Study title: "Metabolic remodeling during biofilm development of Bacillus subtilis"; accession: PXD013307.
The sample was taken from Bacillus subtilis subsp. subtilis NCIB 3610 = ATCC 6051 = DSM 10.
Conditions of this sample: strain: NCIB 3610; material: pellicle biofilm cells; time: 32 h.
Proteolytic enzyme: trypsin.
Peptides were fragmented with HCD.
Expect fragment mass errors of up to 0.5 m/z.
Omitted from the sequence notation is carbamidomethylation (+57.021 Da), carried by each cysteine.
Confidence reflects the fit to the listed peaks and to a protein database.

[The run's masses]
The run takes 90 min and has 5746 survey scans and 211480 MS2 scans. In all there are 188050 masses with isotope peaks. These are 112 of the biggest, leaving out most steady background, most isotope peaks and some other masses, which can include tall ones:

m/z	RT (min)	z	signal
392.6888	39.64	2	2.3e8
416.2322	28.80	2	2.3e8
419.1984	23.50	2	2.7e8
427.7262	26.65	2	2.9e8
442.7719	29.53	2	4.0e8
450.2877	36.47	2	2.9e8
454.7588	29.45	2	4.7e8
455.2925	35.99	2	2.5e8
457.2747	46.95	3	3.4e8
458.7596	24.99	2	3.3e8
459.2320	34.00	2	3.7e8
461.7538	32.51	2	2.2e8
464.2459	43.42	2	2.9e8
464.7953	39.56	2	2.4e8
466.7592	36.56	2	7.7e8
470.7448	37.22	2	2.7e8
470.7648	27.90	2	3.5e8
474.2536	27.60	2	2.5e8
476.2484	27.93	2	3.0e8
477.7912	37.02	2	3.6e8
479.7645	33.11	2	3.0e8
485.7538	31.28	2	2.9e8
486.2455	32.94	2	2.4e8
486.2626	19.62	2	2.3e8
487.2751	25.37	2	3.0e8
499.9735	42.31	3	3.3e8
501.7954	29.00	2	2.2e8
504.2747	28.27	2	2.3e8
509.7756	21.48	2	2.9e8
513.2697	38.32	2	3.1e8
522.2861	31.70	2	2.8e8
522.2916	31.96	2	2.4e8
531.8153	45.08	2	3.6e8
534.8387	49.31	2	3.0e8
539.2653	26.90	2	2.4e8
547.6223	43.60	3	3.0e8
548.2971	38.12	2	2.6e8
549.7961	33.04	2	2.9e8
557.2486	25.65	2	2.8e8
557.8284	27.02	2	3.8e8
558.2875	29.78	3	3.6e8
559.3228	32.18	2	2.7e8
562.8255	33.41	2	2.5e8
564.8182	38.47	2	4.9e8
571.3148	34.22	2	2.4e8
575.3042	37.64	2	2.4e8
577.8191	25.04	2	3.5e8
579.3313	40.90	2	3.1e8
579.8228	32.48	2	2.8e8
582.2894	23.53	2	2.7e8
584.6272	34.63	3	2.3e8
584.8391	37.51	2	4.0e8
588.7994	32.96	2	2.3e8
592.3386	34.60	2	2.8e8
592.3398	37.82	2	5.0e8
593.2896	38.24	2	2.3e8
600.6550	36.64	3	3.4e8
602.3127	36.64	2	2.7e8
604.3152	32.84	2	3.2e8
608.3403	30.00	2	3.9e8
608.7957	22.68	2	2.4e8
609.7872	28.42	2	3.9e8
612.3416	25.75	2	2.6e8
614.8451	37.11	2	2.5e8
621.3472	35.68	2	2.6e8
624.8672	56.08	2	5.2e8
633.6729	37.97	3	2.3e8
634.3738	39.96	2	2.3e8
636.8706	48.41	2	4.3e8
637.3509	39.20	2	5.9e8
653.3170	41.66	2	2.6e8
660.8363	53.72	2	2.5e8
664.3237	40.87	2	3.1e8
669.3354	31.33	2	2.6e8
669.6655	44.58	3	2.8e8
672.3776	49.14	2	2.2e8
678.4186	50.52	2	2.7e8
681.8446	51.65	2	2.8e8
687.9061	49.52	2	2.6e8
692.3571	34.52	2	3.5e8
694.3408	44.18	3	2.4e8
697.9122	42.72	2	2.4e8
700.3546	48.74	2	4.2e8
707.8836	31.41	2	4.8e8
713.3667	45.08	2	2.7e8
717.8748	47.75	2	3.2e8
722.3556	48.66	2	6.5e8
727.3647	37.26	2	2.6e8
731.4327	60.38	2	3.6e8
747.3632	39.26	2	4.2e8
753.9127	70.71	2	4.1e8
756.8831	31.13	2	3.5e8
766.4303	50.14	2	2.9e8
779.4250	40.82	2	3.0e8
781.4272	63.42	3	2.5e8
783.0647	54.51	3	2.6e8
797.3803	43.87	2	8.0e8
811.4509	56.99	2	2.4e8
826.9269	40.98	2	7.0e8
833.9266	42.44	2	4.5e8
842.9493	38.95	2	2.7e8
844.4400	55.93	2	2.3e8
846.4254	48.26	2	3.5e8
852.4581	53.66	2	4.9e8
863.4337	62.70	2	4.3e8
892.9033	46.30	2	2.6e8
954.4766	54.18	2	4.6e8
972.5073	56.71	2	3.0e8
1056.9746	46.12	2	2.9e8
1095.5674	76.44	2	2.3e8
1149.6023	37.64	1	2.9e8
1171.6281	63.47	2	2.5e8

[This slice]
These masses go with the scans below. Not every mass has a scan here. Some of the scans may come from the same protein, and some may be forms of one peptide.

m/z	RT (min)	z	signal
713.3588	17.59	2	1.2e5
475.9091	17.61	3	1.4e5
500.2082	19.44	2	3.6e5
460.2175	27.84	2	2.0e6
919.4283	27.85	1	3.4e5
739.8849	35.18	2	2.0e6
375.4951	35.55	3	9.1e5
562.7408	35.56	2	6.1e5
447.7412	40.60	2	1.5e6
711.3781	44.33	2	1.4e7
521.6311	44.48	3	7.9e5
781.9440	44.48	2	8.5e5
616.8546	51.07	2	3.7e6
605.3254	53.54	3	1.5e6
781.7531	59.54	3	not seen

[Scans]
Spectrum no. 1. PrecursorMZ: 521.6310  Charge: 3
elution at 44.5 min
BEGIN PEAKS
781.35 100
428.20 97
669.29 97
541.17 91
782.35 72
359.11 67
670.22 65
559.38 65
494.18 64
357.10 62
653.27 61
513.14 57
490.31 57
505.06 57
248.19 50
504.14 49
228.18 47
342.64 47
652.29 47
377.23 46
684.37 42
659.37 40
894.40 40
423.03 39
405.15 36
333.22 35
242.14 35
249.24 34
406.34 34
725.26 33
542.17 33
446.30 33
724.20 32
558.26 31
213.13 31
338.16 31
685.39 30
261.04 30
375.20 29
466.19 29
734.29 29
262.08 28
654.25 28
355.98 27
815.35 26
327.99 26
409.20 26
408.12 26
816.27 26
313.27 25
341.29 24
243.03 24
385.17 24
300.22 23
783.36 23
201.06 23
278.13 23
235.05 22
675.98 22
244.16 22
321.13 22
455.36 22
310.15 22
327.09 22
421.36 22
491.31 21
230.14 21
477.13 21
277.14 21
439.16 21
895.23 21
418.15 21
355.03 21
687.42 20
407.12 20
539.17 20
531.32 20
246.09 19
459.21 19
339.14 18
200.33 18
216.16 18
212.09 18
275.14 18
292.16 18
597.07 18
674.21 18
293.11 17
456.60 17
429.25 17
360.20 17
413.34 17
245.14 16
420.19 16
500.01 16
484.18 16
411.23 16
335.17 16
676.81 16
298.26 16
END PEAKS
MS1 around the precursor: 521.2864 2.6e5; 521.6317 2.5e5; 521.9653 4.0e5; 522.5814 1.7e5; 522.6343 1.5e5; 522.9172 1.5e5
Peak assignments: b_2 242.14; y_2 248.19; b_6^2 335.17; b_3 357.10; y_3 377.23; b_8^2 420.19; b_4 428.20; b_4 M+1 429.25; y_4 490.31; y_4 M+1 491.31; b_5 541.17; b_5 M+1 542.17; y_5 653.27; y_5 M+1 654.25; b_6 669.29; y_6 724.20; y_7 781.35; y_8 894.40; y_8 M+1 895.23
Hits:
- KLDALQLGAYIETK, 99%
Source protein: Sensory transduction protein BceR (bceR, O34951)

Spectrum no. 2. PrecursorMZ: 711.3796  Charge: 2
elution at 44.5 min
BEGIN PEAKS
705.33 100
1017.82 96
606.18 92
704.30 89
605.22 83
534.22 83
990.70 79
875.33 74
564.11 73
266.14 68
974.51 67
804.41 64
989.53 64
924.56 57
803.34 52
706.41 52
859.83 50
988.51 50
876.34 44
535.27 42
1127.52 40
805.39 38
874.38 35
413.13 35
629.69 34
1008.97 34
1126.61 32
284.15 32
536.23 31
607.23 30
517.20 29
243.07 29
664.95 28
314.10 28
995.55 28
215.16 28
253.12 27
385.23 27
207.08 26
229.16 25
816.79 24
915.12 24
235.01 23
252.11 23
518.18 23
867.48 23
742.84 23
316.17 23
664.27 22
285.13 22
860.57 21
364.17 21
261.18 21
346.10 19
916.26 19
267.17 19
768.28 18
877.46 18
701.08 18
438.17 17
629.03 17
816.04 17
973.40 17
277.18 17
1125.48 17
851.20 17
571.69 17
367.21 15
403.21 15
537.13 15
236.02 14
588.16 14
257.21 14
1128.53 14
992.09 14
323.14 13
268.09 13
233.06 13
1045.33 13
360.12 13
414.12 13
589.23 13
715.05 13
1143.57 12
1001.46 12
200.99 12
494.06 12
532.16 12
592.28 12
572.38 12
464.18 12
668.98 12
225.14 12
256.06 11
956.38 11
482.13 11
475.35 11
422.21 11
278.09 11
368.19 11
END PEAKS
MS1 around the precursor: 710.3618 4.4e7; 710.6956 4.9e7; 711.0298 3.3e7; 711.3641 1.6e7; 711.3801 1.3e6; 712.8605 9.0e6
Peak assignments: none
Hits: no peptide assigned

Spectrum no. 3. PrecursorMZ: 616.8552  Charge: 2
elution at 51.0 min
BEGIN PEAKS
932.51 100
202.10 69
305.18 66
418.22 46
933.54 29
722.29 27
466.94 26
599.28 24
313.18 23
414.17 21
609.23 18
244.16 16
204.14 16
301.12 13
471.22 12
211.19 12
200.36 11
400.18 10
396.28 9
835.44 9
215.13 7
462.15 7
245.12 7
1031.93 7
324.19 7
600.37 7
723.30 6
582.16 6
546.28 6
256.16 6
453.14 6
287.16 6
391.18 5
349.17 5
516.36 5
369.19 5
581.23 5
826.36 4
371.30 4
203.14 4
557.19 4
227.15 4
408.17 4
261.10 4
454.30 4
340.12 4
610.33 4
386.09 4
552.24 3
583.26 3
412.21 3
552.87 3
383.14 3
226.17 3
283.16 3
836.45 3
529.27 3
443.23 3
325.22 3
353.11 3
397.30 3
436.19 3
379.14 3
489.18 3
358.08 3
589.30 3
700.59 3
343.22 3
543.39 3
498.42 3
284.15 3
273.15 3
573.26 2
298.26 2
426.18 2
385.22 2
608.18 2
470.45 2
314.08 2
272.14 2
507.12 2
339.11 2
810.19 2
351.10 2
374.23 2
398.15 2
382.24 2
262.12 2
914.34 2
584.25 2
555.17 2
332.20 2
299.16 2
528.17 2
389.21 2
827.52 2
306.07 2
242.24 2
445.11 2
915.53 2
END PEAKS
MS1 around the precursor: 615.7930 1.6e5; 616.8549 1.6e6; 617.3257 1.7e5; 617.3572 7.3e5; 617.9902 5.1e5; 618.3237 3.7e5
Peak assignments: b_2 202.10; y_2-H2O 244.16; a_3 273.15; b_3-H2O 283.16; b_3 301.12; y_5^2 305.18; y_3 349.17; y_7^2 418.22; y_4 462.15; y_8^2 466.94; y_5 609.23; y_5 M+1 610.33; y_6 722.29; y_6 M+1 723.30; y_7 835.44; y_7 M+1 836.45; y_8 932.51; y_8 M+1 933.54
Hits:
- SNVPILFLSSR, 99%
Source protein: Sensory transduction protein BceR (bceR, O34951)

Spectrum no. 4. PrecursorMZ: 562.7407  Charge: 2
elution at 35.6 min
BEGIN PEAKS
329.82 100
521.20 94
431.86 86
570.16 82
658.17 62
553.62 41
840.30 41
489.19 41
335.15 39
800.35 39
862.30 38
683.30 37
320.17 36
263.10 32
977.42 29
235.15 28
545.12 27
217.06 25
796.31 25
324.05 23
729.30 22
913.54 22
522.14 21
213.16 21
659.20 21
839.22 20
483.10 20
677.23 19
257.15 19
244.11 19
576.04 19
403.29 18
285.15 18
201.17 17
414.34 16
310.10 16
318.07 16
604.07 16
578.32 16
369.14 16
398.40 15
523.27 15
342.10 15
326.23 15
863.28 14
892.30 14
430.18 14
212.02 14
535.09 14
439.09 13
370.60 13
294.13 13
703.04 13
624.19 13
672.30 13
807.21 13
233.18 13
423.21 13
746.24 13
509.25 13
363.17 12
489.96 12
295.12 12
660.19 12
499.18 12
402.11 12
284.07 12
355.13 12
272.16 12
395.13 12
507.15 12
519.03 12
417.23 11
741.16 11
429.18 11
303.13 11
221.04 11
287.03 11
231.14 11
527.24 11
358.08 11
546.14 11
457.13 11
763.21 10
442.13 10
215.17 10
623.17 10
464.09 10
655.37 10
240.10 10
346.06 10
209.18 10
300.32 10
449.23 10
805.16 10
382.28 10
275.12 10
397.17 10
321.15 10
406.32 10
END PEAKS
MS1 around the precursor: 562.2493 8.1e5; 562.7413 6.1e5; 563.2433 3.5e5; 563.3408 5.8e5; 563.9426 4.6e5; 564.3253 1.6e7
Peak assignments: a_2 235.15; b_2 263.10; b_3 320.17; y_4^2 329.82; y_2 335.15; y_6^2 431.86; y_7^2 489.19; y_3 521.20; y_3 M+1 522.14; p-H2O^2 553.62; y_4 658.17; y_4 M+1 659.20; y_6 862.30; y_6 M+1 863.28; y_7 977.42
Hits:
- FDGFHWCR, 99%
Source protein: Sensory transduction protein BceR (bceR, O34951)

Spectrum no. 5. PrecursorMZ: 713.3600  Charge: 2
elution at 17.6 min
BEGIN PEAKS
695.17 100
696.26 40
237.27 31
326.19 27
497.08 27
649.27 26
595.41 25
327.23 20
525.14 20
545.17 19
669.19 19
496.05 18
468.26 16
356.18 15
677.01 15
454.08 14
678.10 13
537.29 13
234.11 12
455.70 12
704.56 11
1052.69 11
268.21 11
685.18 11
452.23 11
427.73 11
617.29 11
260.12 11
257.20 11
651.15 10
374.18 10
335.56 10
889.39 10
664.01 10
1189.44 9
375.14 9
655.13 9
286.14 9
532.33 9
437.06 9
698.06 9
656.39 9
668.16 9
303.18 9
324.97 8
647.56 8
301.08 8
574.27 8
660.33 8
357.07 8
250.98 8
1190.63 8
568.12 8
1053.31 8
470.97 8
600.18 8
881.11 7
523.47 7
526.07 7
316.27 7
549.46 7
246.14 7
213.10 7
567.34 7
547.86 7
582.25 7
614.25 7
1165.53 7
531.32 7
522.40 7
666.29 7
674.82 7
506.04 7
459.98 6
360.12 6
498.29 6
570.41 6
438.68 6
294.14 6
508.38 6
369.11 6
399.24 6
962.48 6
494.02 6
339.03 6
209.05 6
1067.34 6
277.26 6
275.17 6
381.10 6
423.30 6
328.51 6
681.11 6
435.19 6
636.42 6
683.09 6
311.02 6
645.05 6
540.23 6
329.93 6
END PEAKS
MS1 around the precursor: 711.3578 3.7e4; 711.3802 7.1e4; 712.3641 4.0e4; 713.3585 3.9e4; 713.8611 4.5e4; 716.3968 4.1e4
Peak assignments: b_2 237.27; y_2 260.12; b_3-H2O 356.18; b_3 374.18; b_4 537.29; y_5 545.17; y_10^2 595.41; b_5 651.15; y_6-H2O 656.39; y_11^2 664.01; p-H2O^2 704.56; y_8 889.39; y_9 1052.69
Hits:
- VHHYNTEPSTIK, 99%
Source protein: Sensory transduction protein BceR (bceR, O34951)

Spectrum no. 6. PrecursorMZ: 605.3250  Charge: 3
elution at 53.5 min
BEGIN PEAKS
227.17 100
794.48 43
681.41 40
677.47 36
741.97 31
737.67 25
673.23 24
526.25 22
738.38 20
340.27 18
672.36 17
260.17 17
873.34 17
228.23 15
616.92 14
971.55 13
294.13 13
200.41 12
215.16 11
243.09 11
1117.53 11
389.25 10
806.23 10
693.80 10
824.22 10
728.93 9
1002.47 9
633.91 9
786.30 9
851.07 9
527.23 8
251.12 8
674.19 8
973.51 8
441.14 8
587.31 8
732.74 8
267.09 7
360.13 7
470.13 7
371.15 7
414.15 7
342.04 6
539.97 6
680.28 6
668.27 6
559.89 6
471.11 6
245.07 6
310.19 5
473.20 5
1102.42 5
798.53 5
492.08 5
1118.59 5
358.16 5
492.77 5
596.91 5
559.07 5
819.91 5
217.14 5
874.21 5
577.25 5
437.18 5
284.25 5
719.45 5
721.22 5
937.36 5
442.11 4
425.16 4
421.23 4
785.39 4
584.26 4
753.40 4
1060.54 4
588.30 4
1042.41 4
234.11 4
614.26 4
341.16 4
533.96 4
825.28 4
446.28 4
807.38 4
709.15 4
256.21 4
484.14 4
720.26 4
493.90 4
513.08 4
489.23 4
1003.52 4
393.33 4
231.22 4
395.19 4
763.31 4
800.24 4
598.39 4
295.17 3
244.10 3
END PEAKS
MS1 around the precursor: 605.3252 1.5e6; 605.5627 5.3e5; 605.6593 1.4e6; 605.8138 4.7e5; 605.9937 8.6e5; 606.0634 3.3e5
Peak assignments: b_2 227.17; y_2-NH3 243.09; y_2 260.17; b_3 340.27; y_3 389.25; y_7^2 437.18; y_4 526.25; y_4 M+1 527.23; y_10^2 616.92; y_11-H2O^2 672.36; y_5 673.23; y_5 M+1 674.19; y_11^2 681.41; y_12-H2O^2 728.93; y_12^2 737.67; y_6 786.30; y_13^2 794.48; y_14^2 851.07; y_7 873.34; y_7 M+1 874.21; y_8 1002.47; y_8 M+1 1003.52; y_9 1117.53; y_9 M+1 1118.59
Hits:
- LLLIEDDESLFHEIK, 99%
Source protein: Sensory transduction protein BceR (bceR, O34951)

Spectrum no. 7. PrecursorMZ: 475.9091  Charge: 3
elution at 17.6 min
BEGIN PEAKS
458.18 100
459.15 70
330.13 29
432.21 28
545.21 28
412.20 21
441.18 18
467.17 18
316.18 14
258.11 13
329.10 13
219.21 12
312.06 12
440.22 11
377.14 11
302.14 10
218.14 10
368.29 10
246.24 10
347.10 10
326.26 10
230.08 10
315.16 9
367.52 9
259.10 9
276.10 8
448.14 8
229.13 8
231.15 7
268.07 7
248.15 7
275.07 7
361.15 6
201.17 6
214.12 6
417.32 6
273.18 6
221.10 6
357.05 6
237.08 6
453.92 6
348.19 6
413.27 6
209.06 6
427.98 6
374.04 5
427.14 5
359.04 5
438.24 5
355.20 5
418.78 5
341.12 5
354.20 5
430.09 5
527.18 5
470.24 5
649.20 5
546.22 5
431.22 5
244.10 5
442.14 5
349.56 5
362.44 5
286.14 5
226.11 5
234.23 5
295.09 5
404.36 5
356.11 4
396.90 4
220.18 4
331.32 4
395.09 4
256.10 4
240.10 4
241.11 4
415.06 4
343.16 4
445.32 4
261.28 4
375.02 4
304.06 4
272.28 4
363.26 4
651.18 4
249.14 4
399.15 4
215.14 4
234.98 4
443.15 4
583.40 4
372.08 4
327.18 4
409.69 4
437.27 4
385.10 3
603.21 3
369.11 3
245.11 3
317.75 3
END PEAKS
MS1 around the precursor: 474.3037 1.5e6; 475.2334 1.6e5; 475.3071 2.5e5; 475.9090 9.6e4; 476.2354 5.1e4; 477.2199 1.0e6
Peak assignments: b_2-H2O 219.21; b_5^2 326.26; b_6^2 377.14; b_7-H2O^2 432.21; b_7^2 441.18; y_5 545.21; y_5 M+1 546.22
Hits:
- VHHYNTEPSTIK, 99%
Source protein: Sensory transduction protein BceR (bceR, O34951)

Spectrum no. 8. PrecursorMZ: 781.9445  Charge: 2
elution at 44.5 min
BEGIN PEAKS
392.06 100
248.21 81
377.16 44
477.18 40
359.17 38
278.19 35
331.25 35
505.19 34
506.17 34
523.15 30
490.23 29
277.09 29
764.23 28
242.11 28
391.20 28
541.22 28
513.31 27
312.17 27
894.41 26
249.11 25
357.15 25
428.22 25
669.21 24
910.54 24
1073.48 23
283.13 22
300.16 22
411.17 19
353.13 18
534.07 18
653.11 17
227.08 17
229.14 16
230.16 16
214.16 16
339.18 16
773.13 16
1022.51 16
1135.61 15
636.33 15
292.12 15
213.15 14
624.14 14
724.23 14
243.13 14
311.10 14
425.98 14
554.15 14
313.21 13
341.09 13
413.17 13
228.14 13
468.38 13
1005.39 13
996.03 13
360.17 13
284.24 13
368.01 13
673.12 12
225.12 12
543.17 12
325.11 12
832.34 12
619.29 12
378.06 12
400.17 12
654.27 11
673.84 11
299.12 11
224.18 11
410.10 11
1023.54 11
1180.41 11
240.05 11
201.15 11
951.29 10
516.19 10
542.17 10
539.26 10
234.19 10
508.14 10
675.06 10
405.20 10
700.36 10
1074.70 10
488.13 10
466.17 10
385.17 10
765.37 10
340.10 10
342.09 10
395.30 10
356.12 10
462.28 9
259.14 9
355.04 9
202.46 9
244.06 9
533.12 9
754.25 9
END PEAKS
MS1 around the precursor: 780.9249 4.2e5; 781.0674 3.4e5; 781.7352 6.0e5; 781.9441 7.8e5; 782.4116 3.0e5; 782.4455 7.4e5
Same neutral mass as scan 1, at another charge and at about the same time. Recurring here: scan 1's b_3, b_4, b_5, y_2, y_3, y_4, y_6 and y_8.
Peak assignments: a_2 214.16; b_2-H2O 224.18; b_2-NH3 225.12; b_2 242.11; y_2 248.21; b_3-H2O 339.18; b_3 357.15; y_3-H2O 359.17; y_3-H2O M+1 360.17; y_3 377.16; y_3 M+1 378.06; a_4 400.17; b_4-H2O 410.10; b_4-NH3 411.17; b_4 428.22; y_4 490.23; a_5 513.31; b_5 541.22; b_5 M+1 542.17; y_6 724.23; p-H2O^2 773.13; y_8 894.41; b_9 910.54; y_9 1022.51; y_9 M+1 1023.54; b_10 1073.48; y_10 1135.61
Hits:
- KLDALQLGAYIETK, 99%
Source protein: Sensory transduction protein BceR (bceR, O34951)

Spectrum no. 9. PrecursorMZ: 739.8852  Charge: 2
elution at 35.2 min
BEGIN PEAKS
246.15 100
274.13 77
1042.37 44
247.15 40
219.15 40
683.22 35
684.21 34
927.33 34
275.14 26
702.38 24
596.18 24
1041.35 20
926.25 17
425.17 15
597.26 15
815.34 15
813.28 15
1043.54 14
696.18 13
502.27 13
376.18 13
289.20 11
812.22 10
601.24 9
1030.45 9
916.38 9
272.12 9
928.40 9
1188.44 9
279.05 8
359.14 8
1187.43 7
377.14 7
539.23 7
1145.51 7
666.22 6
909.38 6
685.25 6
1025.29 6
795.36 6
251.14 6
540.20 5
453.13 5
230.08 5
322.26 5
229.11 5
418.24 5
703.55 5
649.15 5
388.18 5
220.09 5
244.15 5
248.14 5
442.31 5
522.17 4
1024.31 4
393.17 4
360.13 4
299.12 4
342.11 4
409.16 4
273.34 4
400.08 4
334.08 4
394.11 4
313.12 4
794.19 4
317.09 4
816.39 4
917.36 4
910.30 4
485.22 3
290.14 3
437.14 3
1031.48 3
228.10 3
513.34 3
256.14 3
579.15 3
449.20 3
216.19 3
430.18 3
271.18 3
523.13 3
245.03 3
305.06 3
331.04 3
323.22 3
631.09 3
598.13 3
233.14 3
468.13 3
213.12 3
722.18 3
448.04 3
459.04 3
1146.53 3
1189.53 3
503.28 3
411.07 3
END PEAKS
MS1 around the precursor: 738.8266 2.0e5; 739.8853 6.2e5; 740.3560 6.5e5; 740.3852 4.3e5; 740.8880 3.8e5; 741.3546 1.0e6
Peak assignments: a_2 219.15; b_2-H2O 229.11; y_2-H2O 271.18; y_2-NH3 272.12; y_2 289.20; b_3 334.08; y_3 388.18; b_4 449.20; y_4-NH3 485.22; y_4 502.27; y_4 M+1 503.28; y_5 601.24; y_6 702.38; y_6 M+1 703.55; y_7 815.34; y_7 M+1 816.39; y_8 916.38; y_8 M+1 917.36; y_9 1030.45; y_9 M+1 1031.48; y_10 1145.51; y_10 M+1 1146.53
Hits:
- FVSDNTLTVNVNR, 99%
Source protein: Sensory transduction protein BceR (bceR, O34951)

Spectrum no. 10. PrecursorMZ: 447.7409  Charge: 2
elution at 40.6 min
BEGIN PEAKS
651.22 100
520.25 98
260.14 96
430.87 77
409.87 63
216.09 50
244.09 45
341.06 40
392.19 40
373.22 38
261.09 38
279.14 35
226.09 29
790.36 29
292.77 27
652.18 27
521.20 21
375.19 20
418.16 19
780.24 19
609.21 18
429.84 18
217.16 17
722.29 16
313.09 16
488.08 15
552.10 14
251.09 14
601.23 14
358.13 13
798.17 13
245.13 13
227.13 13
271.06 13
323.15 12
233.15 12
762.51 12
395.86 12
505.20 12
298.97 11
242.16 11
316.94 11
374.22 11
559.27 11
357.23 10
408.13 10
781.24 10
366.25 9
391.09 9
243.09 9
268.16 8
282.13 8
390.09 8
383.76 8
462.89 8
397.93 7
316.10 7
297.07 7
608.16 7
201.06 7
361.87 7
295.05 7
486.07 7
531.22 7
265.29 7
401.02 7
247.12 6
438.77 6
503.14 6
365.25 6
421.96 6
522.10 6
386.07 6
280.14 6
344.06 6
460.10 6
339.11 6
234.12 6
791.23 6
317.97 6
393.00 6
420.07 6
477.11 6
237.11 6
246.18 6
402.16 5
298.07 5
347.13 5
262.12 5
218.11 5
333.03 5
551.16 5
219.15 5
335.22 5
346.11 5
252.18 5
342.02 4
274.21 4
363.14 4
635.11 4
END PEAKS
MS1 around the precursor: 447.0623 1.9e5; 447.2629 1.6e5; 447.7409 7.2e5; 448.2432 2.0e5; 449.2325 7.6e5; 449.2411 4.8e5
Peak assignments: a_2 216.09; b_2-H2O 226.09; y_2-H2O 242.16; b_2 244.09; y_2 260.14; a_3 347.13; b_3-NH3 358.13; y_3 373.22; y_3 M+1 374.22; b_3 375.19; b_4-NH3 505.20; y_4 520.25; y_4 M+1 521.20; b_5 635.11; y_5 651.22; y_5 M+1 652.18; y_6 780.24; y_6 M+1 781.24
Hits:
- NEMFILK, 70%
Source protein: Sensory transduction protein BceR (bceR, O34951), if the peptide is right

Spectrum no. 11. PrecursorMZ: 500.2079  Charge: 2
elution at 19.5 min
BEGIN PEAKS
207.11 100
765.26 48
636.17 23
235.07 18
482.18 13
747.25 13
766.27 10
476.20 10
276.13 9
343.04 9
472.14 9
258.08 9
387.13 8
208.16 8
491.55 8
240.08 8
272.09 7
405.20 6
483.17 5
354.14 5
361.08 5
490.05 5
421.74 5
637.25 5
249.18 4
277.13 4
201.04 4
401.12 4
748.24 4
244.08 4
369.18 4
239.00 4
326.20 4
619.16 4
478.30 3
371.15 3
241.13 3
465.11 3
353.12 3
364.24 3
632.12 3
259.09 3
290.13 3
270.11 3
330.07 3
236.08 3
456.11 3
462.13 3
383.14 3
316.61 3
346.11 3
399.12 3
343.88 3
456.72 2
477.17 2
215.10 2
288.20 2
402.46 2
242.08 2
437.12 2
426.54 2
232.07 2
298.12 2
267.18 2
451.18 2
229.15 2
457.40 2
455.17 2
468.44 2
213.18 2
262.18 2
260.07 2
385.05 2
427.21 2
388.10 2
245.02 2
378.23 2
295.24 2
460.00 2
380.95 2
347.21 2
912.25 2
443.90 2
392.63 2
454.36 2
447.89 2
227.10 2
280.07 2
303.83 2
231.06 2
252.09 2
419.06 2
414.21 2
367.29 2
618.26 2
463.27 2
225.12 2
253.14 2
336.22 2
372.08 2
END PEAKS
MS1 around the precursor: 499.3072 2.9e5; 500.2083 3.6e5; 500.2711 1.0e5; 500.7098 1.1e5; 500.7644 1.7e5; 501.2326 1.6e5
Peak assignments: none
Hits: unassigned

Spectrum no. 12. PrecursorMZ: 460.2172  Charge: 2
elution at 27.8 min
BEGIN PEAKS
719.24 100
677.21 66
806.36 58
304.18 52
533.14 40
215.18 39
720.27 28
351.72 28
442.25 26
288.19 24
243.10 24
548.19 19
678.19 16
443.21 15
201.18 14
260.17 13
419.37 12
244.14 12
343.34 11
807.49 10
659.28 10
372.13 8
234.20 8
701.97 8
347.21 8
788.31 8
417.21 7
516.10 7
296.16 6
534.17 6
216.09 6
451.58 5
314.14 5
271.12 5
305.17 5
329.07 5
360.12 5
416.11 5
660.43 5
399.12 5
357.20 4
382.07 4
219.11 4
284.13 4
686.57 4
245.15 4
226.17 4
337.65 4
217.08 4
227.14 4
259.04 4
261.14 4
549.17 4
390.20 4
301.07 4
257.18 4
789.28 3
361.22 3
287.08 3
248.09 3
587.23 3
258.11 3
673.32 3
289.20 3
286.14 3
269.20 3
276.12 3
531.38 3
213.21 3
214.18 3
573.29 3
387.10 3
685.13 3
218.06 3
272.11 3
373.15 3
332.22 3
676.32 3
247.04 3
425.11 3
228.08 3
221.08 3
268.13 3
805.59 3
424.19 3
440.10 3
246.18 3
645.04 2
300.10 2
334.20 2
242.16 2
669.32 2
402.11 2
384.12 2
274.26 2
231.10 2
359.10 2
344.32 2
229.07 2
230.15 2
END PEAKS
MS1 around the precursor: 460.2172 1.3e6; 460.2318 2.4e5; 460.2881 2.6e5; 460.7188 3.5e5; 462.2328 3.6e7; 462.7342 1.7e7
Peak assignments: b_2 201.18; y_2 304.18; y_3 419.37; y_4 533.14; y_4 M+1 534.17; y_5 719.24; y_5 M+1 720.27
Hits:
- SLWNDER, 90%
Source protein: Sensory transduction protein BceR (bceR, O34951)

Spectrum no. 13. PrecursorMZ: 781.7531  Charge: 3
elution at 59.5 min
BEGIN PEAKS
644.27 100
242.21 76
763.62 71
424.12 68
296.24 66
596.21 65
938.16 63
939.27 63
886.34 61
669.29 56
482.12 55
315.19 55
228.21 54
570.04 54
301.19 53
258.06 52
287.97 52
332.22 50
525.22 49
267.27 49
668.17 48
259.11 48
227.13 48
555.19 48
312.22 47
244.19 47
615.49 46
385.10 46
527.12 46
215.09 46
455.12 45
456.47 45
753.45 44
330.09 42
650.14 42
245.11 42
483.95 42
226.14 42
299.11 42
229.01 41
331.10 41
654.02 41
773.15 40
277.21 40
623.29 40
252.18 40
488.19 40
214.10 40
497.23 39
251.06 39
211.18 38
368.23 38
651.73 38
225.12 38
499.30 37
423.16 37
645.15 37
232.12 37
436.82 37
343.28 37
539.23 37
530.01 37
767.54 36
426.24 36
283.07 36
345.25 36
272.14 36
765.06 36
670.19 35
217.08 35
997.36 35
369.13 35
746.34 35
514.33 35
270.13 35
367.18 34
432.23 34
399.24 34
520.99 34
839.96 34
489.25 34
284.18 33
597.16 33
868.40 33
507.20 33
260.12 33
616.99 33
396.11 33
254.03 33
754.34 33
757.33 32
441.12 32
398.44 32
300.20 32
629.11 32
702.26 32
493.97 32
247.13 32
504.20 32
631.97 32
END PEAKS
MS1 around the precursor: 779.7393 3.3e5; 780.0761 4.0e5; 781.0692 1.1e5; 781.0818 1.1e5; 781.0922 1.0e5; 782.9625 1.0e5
Peak assignments: none
Hits: none found

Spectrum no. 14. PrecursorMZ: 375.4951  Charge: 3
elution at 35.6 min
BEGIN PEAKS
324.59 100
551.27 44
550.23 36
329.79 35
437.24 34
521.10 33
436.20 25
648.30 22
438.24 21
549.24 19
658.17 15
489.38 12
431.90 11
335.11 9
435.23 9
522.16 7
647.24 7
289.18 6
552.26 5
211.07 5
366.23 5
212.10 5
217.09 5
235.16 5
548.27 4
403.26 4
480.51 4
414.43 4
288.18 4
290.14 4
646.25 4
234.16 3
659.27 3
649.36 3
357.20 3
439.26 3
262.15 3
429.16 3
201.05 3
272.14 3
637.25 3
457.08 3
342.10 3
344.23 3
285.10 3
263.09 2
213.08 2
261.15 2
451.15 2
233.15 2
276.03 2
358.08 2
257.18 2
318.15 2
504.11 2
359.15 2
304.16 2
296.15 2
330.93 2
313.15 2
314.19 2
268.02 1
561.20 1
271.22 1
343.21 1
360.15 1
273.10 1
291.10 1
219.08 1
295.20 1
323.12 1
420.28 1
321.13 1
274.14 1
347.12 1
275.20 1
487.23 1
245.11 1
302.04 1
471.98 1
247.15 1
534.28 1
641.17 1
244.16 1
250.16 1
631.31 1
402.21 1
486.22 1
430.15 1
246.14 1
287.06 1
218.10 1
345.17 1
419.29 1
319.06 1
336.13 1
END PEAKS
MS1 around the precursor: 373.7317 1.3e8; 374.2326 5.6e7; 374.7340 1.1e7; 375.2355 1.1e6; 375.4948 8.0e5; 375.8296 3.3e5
The same neutral mass as scan 4, in a different charge state and at about the same time. The peaks in common include scan 4's y_2, y_3, y_4, y_4^2, y_6^2 and y_7^2.
Peak assignments: y_4^2 329.79; y_2 335.11; y_6^2 431.90; y_7^2 489.38; y_3 521.10; y_3 M+1 522.16; y_4 658.17; y_4 M+1 659.27
Hits:
- FDGFHWCR, 99%
Source protein: Sensory transduction protein BceR (bceR, O34951)

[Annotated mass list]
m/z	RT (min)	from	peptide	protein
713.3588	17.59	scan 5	VHHYNTEPSTIK	bceR
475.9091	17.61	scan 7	VHHYNTEPSTIK	bceR
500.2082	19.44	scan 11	unassigned	-
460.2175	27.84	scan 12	SLWNDER	bceR
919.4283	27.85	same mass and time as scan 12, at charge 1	SLWNDER	bceR
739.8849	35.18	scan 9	FVSDNTLTVNVNR	bceR
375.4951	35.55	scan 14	FDGFHWCR	bceR
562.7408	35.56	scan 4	FDGFHWCR	bceR
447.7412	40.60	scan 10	NEMFILK (uncertain)	bceR, if the peptide is right
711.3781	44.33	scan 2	unassigned	-
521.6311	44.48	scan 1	KLDALQLGAYIETK	bceR
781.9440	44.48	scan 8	KLDALQLGAYIETK	bceR
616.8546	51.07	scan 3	SNVPILFLSSR	bceR
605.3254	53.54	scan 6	LLLIEDDESLFHEIK	bceR
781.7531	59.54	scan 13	unassigned	-

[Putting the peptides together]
- Scans 1, 3, 4, 5, 6, 7, 8, 9, 12 and 14: 7 peptides of Sensory transduction protein BceR (bceR, O34951). These scans cover residues 4-18, 58-65, 71-81, 119-130, 180-199 and 203-216 of its 231 residues. Scan 10 may belong here too.